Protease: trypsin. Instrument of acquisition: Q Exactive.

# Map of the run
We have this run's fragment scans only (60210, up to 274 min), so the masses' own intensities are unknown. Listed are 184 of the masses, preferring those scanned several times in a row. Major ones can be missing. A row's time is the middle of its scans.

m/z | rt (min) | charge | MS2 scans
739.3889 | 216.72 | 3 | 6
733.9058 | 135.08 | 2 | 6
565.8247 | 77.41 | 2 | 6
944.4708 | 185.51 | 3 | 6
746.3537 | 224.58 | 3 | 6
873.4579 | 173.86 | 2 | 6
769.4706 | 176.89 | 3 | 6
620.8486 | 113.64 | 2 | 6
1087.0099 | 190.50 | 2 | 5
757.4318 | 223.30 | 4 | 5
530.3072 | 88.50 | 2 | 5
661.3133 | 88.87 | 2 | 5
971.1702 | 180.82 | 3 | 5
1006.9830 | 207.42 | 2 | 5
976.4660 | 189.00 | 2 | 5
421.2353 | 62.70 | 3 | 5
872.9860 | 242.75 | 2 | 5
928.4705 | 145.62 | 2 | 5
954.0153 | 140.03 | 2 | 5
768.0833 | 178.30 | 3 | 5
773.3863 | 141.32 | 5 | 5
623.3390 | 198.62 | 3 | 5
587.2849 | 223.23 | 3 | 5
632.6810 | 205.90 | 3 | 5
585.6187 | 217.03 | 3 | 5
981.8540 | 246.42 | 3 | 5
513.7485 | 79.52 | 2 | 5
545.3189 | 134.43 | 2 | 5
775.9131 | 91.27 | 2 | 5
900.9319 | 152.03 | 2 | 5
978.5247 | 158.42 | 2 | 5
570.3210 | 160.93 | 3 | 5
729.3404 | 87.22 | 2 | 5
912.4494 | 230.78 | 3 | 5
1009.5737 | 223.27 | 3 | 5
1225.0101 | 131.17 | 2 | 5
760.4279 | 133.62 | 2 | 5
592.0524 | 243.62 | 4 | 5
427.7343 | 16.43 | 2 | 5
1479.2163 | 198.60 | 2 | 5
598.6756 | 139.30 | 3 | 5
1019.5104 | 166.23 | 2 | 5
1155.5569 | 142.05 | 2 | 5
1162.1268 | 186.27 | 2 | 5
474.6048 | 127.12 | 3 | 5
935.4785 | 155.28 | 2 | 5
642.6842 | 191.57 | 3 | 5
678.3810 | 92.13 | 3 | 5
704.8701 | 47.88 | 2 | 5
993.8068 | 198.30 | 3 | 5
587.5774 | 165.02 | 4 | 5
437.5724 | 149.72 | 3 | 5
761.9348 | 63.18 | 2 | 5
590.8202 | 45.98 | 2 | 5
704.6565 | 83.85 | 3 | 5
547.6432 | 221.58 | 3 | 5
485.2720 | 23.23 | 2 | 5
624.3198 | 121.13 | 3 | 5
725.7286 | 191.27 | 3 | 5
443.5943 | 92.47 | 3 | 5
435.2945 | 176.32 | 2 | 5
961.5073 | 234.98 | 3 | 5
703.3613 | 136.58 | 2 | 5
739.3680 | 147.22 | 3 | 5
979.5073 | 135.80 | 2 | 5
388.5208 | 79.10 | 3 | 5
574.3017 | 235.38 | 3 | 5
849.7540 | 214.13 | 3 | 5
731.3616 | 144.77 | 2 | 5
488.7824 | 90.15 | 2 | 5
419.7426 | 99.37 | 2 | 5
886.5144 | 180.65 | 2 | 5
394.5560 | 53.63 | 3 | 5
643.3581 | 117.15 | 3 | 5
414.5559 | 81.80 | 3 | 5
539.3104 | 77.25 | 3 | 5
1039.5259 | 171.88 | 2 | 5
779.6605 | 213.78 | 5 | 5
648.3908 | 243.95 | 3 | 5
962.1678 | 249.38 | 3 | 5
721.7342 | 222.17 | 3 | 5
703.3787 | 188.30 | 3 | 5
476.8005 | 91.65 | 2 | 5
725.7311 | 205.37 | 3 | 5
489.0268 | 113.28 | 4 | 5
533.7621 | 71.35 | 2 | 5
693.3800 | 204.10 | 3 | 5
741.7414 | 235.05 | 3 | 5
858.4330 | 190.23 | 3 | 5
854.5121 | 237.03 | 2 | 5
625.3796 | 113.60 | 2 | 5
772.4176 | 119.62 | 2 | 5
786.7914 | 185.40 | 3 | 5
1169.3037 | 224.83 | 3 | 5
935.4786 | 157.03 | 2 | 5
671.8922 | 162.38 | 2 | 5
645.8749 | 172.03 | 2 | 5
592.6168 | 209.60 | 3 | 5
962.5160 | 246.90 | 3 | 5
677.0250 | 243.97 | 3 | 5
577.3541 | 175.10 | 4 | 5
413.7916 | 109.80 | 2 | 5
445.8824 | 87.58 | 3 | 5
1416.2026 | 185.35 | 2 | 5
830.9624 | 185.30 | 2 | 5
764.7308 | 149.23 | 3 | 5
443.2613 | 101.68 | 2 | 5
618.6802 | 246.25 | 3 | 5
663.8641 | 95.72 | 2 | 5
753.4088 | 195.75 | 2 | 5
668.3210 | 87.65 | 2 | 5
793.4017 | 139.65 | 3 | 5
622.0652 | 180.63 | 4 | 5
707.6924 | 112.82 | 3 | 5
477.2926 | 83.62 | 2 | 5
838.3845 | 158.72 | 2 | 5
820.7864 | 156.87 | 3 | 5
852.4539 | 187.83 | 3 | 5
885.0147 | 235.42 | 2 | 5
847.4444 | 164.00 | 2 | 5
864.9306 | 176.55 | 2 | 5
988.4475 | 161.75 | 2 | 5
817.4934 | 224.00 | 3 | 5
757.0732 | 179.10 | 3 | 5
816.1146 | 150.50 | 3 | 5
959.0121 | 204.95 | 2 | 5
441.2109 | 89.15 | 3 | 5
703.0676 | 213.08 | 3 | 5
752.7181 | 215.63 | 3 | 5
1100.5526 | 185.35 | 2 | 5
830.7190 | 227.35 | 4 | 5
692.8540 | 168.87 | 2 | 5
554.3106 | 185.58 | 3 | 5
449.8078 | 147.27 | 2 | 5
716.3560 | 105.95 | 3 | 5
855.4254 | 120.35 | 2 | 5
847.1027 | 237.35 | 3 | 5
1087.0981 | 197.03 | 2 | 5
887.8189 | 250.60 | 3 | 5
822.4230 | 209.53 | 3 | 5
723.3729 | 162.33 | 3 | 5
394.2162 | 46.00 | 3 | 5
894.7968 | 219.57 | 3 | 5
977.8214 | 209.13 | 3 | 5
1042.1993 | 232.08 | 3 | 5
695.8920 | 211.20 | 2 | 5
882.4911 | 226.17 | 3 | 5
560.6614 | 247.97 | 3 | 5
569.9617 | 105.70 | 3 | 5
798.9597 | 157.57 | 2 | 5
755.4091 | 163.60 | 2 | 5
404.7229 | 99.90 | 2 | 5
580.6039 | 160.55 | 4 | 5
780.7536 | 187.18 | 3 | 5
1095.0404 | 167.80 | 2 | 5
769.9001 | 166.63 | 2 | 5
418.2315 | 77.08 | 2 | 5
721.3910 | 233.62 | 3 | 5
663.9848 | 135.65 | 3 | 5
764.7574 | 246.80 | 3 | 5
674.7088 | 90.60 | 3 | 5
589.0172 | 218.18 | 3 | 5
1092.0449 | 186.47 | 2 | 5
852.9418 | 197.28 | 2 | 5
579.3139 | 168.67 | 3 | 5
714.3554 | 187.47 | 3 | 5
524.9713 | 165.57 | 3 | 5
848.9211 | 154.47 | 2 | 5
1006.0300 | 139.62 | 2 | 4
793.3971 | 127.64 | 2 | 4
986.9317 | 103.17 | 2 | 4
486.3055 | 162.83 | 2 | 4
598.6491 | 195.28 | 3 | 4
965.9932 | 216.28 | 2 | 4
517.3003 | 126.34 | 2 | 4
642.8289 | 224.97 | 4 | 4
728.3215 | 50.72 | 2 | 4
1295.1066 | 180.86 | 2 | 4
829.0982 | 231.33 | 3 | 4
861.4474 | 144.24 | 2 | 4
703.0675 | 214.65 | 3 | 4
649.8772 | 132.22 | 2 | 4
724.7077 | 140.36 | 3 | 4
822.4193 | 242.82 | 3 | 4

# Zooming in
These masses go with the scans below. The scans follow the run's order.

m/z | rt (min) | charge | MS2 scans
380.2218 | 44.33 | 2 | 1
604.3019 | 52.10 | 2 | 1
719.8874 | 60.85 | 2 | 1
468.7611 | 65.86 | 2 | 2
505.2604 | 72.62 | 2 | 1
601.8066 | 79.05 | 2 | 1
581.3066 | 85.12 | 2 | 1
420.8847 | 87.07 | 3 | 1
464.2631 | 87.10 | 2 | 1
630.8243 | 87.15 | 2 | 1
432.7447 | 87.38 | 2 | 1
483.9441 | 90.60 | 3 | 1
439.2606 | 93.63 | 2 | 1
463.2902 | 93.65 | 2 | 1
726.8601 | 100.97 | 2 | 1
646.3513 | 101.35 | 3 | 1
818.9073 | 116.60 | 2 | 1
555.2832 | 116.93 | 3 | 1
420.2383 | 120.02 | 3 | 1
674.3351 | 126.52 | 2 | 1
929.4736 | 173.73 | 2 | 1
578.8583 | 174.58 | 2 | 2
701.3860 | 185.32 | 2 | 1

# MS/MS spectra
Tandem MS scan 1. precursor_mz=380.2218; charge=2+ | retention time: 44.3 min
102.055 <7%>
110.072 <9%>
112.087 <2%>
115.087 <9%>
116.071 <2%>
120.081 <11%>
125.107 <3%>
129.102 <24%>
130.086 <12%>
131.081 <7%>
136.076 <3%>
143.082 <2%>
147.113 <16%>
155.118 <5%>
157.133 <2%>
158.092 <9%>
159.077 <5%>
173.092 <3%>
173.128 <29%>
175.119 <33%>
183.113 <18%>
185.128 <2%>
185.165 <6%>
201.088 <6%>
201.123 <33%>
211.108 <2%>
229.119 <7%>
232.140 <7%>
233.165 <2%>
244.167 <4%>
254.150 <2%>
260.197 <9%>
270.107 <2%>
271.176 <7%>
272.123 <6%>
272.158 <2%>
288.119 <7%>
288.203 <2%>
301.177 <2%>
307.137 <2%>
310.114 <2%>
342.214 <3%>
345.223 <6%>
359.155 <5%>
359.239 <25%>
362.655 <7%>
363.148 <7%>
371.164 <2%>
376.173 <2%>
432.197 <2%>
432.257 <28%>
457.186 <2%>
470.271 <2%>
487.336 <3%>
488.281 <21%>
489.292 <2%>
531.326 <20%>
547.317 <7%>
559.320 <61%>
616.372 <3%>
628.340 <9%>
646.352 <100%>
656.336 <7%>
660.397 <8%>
Assignments:
102.055 → immonium E
112.087 → immonium R-17
131.081 → internal SA-28
157.133 → internal AL-28
158.092 → y1-17
159.077 → internal SA
173.092 → internal AE-28
173.128 → a2
175.119 → y1
183.113 → b2-18
185.128 → internal AL
201.088 → internal AE
201.123 → b2
244.167 → a3
254.150 → b3-18
270.107 → internal SAE-18
271.176 → y2-17
272.123 → internal AEA
272.158 → b3
288.119 → internal SAE
288.203 → y2
342.214 → y3-17
359.155 → internal SAEA
359.239 → y3
470.271 → y4-18
488.281 → y4
559.320 → y5
628.340 → y6-18
646.352 → y6
Putative IDs:
- LSAEALR, 0.95

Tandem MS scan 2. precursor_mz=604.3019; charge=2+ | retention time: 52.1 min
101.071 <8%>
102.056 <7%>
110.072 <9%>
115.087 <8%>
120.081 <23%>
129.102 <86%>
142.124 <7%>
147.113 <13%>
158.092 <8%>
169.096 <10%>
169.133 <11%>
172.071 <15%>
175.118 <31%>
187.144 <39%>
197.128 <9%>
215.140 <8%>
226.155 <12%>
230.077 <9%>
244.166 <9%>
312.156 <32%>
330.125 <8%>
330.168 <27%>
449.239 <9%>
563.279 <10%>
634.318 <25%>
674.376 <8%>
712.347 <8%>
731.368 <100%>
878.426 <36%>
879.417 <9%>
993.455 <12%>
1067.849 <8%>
Assignments: none made
Putative IDs: unidentified

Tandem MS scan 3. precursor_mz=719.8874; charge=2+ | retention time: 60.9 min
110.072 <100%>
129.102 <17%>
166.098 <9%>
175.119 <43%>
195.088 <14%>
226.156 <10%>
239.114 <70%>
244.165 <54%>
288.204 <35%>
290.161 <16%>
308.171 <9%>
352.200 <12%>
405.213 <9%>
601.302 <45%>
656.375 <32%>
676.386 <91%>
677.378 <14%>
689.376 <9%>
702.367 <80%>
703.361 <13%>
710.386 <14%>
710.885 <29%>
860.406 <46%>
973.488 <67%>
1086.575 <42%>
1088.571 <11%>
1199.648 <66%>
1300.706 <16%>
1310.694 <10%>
Assignments:
110.072 → immonium H
175.119 → y1
239.114 → b2
352.200 → b3
601.302 → y5
710.386 → precursor-18^2+
710.885 → precursor-18^2+ 13C
860.406 → y7
973.488 → y8
1086.575 → y9
1199.648 → y10
1300.706 → y11
Putative IDs:
- HTIILMQPSQNR with an M+1 precursor, 0.99

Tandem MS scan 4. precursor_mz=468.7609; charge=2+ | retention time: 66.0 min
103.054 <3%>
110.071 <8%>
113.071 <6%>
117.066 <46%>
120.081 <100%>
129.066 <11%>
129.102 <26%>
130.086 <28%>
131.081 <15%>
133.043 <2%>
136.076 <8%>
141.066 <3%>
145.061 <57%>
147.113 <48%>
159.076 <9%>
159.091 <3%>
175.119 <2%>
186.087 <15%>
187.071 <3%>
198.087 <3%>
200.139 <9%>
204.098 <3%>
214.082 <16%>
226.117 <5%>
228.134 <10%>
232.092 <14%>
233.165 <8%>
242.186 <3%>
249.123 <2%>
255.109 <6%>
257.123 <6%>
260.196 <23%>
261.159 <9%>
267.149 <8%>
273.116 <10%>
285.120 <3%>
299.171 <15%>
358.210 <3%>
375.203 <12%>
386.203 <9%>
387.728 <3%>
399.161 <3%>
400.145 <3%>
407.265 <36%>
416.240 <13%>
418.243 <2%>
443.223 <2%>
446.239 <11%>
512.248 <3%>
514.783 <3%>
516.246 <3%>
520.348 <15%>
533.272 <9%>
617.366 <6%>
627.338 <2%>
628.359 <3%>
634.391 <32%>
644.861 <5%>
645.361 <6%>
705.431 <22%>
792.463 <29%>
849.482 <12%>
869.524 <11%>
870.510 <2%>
Assignments:
117.066 → a2
120.081 → immonium F
129.102 → y1-18
130.086 → y1-17
131.081 → internal SA-28
141.066 → internal SA-18
145.061 → b2
147.113 → y1
159.076 → internal SA
186.087 → internal AN
200.139 → internal NI-28
204.098 → a3
214.082 → b3-18
228.134 → internal NI
232.092 → b3
233.165 → internal IF-28
242.186 → y2-18
260.196 → y2
261.159 → internal IF
285.120 → b4-18
299.171 → internal ANI
375.203 → internal NIF
386.203 → internal SANI
387.728 → y7-18^2+
399.161 → b5-18
400.145 → b5-17
407.265 → y3
416.240 → y8-18^2+
446.239 → internal ANIF
512.248 → b6-18
520.348 → y4
617.366 → y5-17
634.391 → y5
705.431 → y6
792.463 → y7
849.482 → y8
Putative IDs:
- SGSANIFIK, 0.99

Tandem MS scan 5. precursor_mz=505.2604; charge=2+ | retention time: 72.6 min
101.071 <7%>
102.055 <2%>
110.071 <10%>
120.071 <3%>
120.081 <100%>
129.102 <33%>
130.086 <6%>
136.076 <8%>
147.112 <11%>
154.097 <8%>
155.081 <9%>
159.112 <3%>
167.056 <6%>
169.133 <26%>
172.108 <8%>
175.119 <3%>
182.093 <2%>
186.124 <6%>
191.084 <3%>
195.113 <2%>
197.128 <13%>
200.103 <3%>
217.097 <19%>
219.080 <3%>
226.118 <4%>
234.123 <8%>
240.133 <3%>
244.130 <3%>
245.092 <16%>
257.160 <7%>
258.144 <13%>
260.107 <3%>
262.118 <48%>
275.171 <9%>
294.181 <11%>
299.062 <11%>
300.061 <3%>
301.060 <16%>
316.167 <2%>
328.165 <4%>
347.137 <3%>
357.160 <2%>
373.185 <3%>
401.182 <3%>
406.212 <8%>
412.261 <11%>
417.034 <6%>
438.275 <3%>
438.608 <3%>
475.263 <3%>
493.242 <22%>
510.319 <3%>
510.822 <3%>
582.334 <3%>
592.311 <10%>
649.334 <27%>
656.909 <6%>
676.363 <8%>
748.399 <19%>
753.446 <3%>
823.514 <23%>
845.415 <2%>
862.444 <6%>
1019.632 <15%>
Assignments:
101.071 → immonium Q
120.081 → immonium F
129.102 → y1-18
130.086 → y1-17
147.112 → y1
191.084 → internal SM-28
219.080 → internal SM
226.118 → internal GVS-18
234.123 → a2
244.130 → internal GVS
245.092 → b2-17
257.160 → y2-18
258.144 → y2-17
260.107 → internal MQ
262.118 → b2
275.171 → y2
316.167 → y6-18^2+
347.137 → internal SMQ
401.182 → b4-17
406.212 → y3
493.242 → y4
592.311 → y5
649.334 → y6
748.399 → y7
845.415 → y8-17
862.444 → y8
Putative IDs:
- FNVGVSMQK, 0.99

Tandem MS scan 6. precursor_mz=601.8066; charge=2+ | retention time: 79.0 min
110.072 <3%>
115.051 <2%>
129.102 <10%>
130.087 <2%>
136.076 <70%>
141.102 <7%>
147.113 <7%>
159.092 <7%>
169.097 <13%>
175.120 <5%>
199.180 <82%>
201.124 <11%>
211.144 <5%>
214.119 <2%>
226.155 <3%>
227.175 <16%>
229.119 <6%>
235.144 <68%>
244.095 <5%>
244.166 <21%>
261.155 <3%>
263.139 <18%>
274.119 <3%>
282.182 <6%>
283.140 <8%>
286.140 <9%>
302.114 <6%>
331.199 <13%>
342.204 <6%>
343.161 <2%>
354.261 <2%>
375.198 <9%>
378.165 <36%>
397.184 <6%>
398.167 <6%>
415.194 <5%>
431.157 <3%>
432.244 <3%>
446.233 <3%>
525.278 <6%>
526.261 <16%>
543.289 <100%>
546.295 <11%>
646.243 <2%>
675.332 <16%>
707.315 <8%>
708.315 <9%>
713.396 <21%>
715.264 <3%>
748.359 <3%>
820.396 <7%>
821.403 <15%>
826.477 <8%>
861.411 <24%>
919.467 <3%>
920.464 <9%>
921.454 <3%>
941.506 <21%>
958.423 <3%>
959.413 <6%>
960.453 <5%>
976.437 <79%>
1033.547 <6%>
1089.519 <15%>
Assignments:
129.102 → y1-18
130.087 → y1-17
147.113 → y1
159.092 → immonium W
199.180 → a2
226.155 → y2-18
227.175 → b2
244.166 → y2
286.140 → internal TSP
331.199 → y3
342.204 → b3
415.194 → internal IDW
431.157 → internal DWE
432.244 → y4
675.332 → y6
861.411 → y7
958.423 → y8-18
959.413 → y8-17
976.437 → y8
1089.519 → y9
Putative IDs:
- IIDWENTSPK, 0.70
- ILDWENTSPK, 0.30
Probable co-eluting peptide: YVDIGIPANNK [z=2] - y2 261.155, b2 263.139, y3 375.198, b3 378.165, y4 446.233, y5 543.289, y7 713.396, y8 826.477, y9 941.506

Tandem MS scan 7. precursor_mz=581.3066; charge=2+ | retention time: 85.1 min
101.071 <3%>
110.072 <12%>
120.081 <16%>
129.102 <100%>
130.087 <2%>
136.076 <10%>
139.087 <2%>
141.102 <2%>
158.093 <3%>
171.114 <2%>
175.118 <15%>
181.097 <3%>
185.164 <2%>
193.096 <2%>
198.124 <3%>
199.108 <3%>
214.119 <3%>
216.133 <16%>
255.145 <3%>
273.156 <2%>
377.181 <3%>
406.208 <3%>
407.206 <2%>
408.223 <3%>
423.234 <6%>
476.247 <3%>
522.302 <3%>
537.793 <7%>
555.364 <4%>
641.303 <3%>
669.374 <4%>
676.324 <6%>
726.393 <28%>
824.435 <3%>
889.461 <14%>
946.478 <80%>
Assignments:
120.081 → immonium F
136.076 → immonium Y
158.093 → y1-17
175.118 → y1
198.124 → b2-18
199.108 → b2-17
216.133 → b2
255.145 → b3-18
273.156 → b3
406.208 → y3-17
423.234 → y3
522.302 → y4
537.793 → y9^2+
669.374 → y5
726.393 → y6
889.461 → y7
946.478 → y8
Putative IDs:
- SKGYGFVTFR, 0.99

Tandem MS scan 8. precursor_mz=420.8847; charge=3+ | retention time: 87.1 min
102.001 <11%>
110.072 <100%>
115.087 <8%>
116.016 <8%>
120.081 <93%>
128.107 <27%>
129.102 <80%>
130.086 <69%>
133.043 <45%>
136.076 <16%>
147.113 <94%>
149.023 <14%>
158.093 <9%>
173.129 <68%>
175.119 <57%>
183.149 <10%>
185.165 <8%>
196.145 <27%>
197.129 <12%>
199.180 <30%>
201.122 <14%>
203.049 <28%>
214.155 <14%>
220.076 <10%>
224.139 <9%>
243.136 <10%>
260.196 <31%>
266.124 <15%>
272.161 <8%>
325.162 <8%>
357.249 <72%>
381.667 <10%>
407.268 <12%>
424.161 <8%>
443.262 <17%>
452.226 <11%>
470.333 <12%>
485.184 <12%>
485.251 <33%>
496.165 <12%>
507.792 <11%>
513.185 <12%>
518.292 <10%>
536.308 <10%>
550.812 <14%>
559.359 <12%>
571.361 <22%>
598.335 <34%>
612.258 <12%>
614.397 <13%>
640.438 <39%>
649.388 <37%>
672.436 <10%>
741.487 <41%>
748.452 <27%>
Assignments:
110.072 → immonium H
120.081 → immonium F
129.102 → y1-18
130.086 → y1-17
133.043 → a1
147.113 → y1
220.076 → a2
243.136 → internal LE
260.196 → y2
266.124 → internal GAH
407.268 → y3
443.262 → y7^2+
513.185 → b5
518.292 → y4-18
536.308 → y4
550.812 → y10^2+
612.258 → b6
649.388 → y5
748.452 → y6
Putative IDs:
- C[Carbamidomethyl]SGAHVLEFLK, 0.50
- C[Carbamidomethyl]SGAHVIEFLK, 0.50

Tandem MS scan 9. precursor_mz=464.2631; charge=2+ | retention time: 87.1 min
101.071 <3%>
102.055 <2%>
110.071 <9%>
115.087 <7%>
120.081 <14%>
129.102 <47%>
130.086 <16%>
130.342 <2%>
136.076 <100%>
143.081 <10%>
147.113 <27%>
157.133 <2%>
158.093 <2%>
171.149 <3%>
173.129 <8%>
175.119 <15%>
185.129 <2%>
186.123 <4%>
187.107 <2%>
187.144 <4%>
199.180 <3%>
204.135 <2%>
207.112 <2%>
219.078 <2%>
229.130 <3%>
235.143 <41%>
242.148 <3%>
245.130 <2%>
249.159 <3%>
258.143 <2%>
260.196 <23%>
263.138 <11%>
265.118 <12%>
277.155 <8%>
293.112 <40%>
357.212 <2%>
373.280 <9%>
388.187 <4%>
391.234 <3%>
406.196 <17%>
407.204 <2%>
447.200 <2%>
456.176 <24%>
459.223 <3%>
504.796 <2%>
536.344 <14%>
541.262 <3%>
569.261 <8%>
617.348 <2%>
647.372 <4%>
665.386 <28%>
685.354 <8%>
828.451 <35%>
Assignments:
102.055 → immonium E
129.102 → y1-18
130.086 → y1-17
136.076 → immonium Y
147.113 → y1
235.143 → a2
245.130 → b2-18
249.159 → internal YL-28
260.196 → y2
263.138 → b2
265.118 → internal YE-28
277.155 → internal YL
293.112 → internal YE
373.280 → y3
388.187 → internal EYL-18
406.196 → internal EYL
456.176 → internal YEY
536.344 → y4
569.261 → internal YEYL
647.372 → y5-18
665.386 → y5
828.451 → y6
Putative IDs:
- VYEYLLK, 0.99

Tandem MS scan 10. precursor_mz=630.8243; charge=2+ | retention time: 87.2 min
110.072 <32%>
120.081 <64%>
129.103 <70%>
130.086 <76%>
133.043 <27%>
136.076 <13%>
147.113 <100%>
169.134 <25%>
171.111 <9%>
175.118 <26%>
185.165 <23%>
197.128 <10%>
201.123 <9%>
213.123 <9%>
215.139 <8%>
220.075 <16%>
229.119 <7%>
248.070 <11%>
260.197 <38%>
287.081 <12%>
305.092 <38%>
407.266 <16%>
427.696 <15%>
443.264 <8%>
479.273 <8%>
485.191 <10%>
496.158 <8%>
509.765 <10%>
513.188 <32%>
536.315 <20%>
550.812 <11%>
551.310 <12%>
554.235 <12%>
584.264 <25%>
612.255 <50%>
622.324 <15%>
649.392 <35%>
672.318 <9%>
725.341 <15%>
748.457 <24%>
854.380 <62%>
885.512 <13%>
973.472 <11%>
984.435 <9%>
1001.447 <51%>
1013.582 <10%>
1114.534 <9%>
Assignments:
110.072 → immonium H
120.081 → immonium F
129.103 → y1-18
130.086 → y1-17
133.043 → a1
147.113 → y1
220.075 → a2
248.070 → b2
260.197 → y2
287.081 → b3-18
305.092 → b3
407.266 → y3
427.696 → b8^2+
443.264 → y7^2+
485.191 → a5
513.188 → b5
536.315 → y4
550.812 → y10^2+
551.310 → y10^2+ 13C
584.264 → a6
612.255 → b6
649.392 → y5
725.341 → b7
748.457 → y6
854.380 → b8
885.512 → y7
1001.447 → b9
1013.582 → y9
1114.534 → b10
Putative IDs:
- C[Carbamidomethyl]SGAHVLEFLK, 0.50
- C[Carbamidomethyl]SGAHVIEFLK, 0.50

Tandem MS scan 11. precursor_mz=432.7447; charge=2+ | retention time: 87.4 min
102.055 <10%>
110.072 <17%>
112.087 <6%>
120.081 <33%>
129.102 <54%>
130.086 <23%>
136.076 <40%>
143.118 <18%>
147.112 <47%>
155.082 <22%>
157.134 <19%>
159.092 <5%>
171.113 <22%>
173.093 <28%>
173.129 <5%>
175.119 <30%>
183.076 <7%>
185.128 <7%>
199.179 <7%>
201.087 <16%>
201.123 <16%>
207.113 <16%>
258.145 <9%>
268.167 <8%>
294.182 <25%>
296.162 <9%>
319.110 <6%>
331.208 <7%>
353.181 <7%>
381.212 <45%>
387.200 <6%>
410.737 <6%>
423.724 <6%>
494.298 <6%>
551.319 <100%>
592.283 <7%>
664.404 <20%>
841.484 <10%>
Assignments:
102.055 → a1
120.081 → immonium F
129.102 → y1-18
130.086 → y1-17
143.118 → internal LG-28
147.112 → y1
157.134 → internal AL-28
171.113 → internal LG
173.093 → a2
173.129 → internal LS-28
183.076 → b2-18
185.128 → internal AL
201.087 → b2
201.123 → internal LS
258.145 → internal GLS
294.182 → y2
296.162 → b3-18
353.181 → b4-18
381.212 → y3
494.298 → y4
551.319 → y5
664.404 → y6
Putative IDs:
- EALGLSFK, 0.99

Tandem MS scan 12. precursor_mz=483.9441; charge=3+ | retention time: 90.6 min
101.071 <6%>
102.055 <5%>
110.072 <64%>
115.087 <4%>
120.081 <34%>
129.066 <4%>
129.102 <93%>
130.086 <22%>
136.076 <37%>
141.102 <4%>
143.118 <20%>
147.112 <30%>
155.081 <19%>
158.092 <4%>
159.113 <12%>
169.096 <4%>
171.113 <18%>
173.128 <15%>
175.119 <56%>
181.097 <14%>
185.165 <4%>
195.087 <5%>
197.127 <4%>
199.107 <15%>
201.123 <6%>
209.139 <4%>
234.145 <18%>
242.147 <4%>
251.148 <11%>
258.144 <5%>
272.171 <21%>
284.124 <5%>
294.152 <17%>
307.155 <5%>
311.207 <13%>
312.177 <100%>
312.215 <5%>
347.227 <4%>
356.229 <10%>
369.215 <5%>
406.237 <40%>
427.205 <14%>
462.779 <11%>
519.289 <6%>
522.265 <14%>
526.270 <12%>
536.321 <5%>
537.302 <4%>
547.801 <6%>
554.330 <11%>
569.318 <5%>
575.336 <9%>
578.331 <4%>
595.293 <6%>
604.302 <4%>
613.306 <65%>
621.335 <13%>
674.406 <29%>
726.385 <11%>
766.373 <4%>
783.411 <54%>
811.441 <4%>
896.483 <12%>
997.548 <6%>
Assignments:
110.072 → immonium H
141.102 → internal AP-28
143.118 → internal IG-28
158.092 → y1-17
169.096 → internal AP
171.113 → internal IG
173.128 → internal IS-28
175.119 → y1
181.097 → internal PT-18
199.107 → internal PT
201.123 → internal IS
258.144 → internal GIS
307.155 → y5^2+
312.177 → y2
356.229 → b3
369.215 → internal PTIG
427.205 → y3
462.779 → b9^2+
526.270 → y4
536.321 → b5-18
537.302 → b5-17
547.801 → y10^2+
554.330 → b5
595.293 → y5-18
613.306 → y5
726.385 → y6
766.373 → y7-17
783.411 → y7
896.483 → y8
997.548 → y9
Putative IDs:
- [Carbamyl]-KLAPTIGISVDHR, 0.75
- something else, 0.25

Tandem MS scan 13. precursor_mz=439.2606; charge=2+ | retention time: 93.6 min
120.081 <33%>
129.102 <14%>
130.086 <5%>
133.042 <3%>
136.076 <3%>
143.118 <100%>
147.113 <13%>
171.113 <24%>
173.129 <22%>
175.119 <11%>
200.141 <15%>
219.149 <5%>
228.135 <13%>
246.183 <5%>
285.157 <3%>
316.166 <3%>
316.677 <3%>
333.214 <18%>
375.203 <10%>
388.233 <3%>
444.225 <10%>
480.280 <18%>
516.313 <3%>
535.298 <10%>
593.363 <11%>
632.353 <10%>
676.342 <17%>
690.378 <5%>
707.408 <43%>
Assignments:
120.081 → immonium F
129.102 → y1-18
130.086 → y1-17
143.118 → a2
147.113 → y1
171.113 → b2
200.141 → internal NL-28
228.135 → internal NL
246.183 → y2
285.157 → b3
333.214 → y3
375.203 → internal NLF
480.280 → y4
593.363 → y5
690.378 → y6-17
707.408 → y6
Putative IDs:
- AVNLFSVK, 0.99

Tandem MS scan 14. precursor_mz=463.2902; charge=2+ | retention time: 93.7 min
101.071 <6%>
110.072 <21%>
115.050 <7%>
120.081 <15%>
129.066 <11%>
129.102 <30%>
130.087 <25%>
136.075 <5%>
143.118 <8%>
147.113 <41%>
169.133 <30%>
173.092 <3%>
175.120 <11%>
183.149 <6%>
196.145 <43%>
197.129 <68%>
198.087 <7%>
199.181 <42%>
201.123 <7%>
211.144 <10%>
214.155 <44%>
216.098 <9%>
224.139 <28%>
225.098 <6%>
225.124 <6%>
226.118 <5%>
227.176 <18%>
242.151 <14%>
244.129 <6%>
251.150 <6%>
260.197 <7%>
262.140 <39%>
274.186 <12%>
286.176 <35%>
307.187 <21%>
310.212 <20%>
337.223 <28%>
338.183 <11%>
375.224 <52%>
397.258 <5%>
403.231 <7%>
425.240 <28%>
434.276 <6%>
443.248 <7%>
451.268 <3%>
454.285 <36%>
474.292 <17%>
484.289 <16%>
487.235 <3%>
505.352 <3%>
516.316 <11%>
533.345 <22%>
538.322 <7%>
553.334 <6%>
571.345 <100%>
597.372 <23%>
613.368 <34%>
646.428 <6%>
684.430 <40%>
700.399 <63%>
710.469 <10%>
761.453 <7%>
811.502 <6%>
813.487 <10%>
Assignments:
101.071 → a1
129.102 → y1-18
130.087 → y1-17
147.113 → y1
169.133 → internal PV-28
183.149 → internal LP-28
197.129 → internal PV
199.181 → internal IL-28
211.144 → internal LP
214.155 → a2
224.139 → b2-18
225.124 → b2-17
227.176 → internal IL
242.151 → b2
244.129 → y2-18
262.140 → y2
286.176 → y5^2+
310.212 → internal LPV
337.223 → b3-18
375.224 → y3
425.240 → internal PVLD
434.276 → b4-18
454.285 → precursor-18^2+
474.292 → y4
533.345 → b5-18
553.334 → y5-18
571.345 → y5
646.428 → b6-18
684.430 → y6
761.453 → b7-18
Putative IDs:
- QILPVLDK, 0.99

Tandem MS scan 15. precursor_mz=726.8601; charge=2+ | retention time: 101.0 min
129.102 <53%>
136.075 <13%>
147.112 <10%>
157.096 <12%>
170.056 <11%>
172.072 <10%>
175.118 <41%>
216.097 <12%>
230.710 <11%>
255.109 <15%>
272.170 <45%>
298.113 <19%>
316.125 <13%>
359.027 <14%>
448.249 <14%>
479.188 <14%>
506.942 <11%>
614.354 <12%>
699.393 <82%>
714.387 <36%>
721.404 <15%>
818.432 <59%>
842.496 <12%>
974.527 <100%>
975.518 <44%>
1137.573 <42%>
Assignments: none made
Putative IDs: not identified

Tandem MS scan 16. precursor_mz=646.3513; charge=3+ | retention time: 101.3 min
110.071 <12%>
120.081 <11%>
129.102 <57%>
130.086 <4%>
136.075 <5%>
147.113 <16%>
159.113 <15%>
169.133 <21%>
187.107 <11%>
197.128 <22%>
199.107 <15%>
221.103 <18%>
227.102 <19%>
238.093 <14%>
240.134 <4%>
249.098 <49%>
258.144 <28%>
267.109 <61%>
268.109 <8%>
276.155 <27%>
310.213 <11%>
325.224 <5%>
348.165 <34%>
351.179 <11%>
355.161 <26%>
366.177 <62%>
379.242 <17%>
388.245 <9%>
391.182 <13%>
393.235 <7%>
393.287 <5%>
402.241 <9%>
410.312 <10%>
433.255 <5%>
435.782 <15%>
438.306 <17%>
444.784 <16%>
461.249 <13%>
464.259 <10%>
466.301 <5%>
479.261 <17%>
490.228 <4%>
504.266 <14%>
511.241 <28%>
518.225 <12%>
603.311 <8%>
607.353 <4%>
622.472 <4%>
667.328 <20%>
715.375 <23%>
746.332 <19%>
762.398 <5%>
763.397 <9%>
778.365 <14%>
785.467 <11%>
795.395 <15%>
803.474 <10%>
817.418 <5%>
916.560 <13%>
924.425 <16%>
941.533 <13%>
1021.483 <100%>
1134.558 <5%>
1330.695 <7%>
Assignments:
110.071 → immonium H
129.102 → y1-18
130.086 → y1-17
136.075 → immonium Y
147.113 → y1
169.133 → internal PV-28
197.128 → internal PV
199.107 → internal PE-28
227.102 → internal PE
240.134 → b4^2+
249.098 → b2-18
258.144 → y2-18
267.109 → b2
276.155 → y2
310.213 → internal PVI
325.224 → internal KPV
348.165 → b3-18
355.161 → internal PEQ
366.177 → b3
391.182 → y3
393.235 → b7-18^2+
402.241 → b7^2+
438.306 → internal VIKP
461.249 → b4-18
479.261 → b4
504.266 → y4
511.241 → y8^2+
518.225 → internal PEQY
607.353 → b5
667.328 → y5
746.332 → internal PEQYLD
778.365 → y6-17
785.467 → b7-18
795.395 → y6
803.474 → b7
916.560 → b8
924.425 → y7
1021.483 → y8
1134.558 → y9
1330.695 → y11
Putative IDs:
- EHVIKPVIPEQYLDEK, 0.99

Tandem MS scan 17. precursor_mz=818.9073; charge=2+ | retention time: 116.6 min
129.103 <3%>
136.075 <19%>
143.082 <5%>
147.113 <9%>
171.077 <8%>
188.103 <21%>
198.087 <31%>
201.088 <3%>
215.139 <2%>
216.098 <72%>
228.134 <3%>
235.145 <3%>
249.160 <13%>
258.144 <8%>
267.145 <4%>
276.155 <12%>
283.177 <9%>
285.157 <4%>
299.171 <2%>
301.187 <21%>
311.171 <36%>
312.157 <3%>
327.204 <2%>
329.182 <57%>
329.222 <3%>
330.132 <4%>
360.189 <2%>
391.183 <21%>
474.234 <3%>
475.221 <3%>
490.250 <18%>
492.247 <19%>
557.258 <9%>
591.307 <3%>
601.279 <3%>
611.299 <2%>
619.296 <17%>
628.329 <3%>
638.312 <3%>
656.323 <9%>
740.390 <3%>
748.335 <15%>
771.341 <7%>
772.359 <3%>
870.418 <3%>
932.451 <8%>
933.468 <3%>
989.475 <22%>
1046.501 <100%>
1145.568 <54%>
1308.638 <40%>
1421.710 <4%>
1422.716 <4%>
Assignments:
129.103 → y1-18
136.075 → immonium Y
147.113 → y1
188.103 → a2
198.087 → b2-18
201.088 → internal AE
215.139 → internal TL
216.098 → b2
228.134 → internal GGL
258.144 → y2-18
276.155 → y2
299.171 → internal GGLA
301.187 → a3
311.171 → b3-18
312.157 → b3-17
327.204 → internal VGGL
329.182 → b3
330.132 → internal AEE
391.183 → y3
474.234 → b4-18
475.221 → b4-17
490.250 → y4
492.247 → b4
591.307 → b5
601.279 → y5-18
619.296 → y5
748.335 → y6
932.451 → y8
989.475 → y9
1046.501 → y10
1145.568 → y11
1308.638 → y12
1421.710 → y13
1422.716 → y13 13C
Putative IDs:
- NTLYVGGLAEEVDEK, 0.99

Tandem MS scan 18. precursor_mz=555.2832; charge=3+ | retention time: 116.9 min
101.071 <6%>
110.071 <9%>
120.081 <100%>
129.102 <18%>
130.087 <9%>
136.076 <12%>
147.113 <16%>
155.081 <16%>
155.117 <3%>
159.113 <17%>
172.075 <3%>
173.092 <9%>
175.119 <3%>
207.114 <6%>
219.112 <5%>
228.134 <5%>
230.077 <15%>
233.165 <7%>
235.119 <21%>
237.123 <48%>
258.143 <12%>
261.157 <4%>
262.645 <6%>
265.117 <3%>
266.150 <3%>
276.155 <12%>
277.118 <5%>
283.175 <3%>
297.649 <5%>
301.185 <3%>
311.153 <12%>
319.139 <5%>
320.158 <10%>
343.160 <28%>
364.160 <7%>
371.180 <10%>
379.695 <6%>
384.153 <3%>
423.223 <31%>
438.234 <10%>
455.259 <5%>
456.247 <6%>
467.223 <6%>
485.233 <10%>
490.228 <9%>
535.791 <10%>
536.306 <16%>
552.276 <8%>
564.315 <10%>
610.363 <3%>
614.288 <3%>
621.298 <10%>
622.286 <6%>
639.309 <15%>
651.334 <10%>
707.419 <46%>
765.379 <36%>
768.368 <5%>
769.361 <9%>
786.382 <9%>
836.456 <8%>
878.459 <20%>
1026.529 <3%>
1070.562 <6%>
Assignments: none made
Putative IDs: no peptide assigned

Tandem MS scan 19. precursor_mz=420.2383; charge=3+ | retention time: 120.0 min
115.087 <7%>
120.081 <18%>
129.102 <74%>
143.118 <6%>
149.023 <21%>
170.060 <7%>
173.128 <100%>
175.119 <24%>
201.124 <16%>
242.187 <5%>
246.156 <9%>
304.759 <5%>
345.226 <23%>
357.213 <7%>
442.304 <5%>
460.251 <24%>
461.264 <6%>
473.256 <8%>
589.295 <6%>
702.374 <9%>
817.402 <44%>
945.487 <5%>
Assignments:
173.128 → a2
175.119 → y1
201.124 → b2
242.187 → internal IK
246.156 → y2
345.226 → y3
357.213 → internal IKD
442.304 → b4
460.251 → y4
473.256 → y8^2+
589.295 → y5
702.374 → y6
817.402 → y7
945.487 → y8
Putative IDs:
- SIIKDIEDVAR, 0.99

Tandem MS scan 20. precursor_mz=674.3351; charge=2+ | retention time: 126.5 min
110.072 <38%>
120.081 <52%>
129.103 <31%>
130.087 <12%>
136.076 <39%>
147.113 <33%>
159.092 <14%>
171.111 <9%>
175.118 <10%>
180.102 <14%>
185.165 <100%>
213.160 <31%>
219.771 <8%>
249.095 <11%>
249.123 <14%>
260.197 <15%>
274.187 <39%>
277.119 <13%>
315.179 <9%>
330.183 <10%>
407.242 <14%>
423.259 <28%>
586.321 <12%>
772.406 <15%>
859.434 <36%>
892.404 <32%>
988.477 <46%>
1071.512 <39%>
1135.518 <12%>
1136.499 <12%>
Assignments:
129.103 → y1-18
130.087 → y1-17
136.076 → immonium Y
147.113 → y1
159.092 → immonium W
185.165 → a2
213.160 → b2
260.197 → y2
423.259 → y3
586.321 → y4
772.406 → y5
859.434 → y6
988.477 → y7
1071.512 → y8-64
1135.518 → y8
Putative IDs:
- VLM[Oxidation]ESWYYLK, 0.99

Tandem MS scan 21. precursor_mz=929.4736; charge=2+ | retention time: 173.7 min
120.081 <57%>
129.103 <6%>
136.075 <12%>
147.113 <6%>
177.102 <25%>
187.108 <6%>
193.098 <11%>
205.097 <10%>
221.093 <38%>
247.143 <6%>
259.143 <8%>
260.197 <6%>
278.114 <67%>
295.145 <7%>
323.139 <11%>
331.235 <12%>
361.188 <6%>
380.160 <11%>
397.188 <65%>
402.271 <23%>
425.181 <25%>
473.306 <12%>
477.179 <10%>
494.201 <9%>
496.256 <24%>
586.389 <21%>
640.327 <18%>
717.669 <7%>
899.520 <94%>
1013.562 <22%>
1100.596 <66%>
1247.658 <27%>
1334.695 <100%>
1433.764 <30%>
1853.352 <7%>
Assignments: none made
Putative IDs: none found

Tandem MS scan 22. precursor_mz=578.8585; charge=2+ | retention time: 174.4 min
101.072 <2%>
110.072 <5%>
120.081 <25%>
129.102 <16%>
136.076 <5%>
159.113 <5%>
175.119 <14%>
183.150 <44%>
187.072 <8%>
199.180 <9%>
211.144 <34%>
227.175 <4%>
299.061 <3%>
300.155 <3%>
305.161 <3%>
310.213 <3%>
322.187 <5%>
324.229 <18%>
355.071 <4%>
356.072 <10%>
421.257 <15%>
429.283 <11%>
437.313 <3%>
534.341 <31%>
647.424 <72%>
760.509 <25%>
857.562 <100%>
Assignments:
120.081 → immonium F
175.119 → y1
183.150 → internal IP-28
187.072 → b2
199.180 → internal II-28
211.144 → internal IP
227.175 → internal II
300.155 → b3
305.161 → y2-17
322.187 → y2
324.229 → internal IPI
421.257 → y3
429.283 → y7^2+
437.313 → internal IPII
534.341 → y4
647.424 → y5
760.509 → y6
857.562 → y7
Putative IDs:
- ADIPIIIVFR, 0.99

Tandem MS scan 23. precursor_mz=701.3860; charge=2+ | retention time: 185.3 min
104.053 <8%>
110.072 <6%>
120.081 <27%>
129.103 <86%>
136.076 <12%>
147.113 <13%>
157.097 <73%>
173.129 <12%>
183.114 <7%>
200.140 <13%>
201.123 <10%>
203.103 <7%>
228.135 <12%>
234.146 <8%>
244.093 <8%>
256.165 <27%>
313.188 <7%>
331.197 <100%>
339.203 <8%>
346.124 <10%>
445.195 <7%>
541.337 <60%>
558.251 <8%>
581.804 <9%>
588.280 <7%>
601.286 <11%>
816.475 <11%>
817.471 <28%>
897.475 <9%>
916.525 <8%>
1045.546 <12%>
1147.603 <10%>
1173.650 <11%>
Assignments:
120.081 → immonium F
129.103 → a1
147.113 → y1
157.097 → b1
173.129 → internal VT-28
183.114 → internal VT-18
201.123 → internal VT
234.146 → y2
256.165 → b2
313.188 → y3-18
331.197 → y3
339.203 → b3-18
346.124 → internal TED
445.195 → internal VTED
541.337 → y5
601.286 → b5
916.525 → y8
1045.546 → y9
Putative IDs:
- [Carbamyl]-IVTEDFLPLPSK, 0.90

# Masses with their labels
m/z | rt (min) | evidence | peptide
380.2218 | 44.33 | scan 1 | LSAEALR
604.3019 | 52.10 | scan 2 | not assigned
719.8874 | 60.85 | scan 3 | HTIILMQPSQNR with an M+1 precursor
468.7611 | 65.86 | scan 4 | SGSANIFIK
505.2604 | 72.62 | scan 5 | FNVGVSMQK
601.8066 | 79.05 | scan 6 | IIDWENTSPK (I or L uncertain)
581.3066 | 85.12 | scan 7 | SKGYGFVTFR
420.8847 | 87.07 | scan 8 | C[Carbamidomethyl]SGAHVLEFLK (I or L uncertain)
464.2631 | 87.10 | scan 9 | VYEYLLK
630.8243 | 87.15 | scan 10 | C[Carbamidomethyl]SGAHVLEFLK (I or L uncertain)
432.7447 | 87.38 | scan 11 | EALGLSFK
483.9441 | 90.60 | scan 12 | [Carbamyl]-KLAPTIGISVDHR (uncertain)
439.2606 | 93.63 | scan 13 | AVNLFSVK
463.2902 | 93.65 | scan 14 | QILPVLDK
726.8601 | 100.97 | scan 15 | not assigned
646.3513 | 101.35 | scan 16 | EHVIKPVIPEQYLDEK
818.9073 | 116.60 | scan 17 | NTLYVGGLAEEVDEK
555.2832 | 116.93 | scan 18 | not assigned
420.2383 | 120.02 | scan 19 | SIIKDIEDVAR
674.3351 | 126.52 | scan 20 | VLM[Oxidation]ESWYYLK
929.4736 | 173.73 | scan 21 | not assigned
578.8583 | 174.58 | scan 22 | ADIPIIIVFR
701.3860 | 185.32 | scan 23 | [Carbamyl]-IVTEDFLPLPSK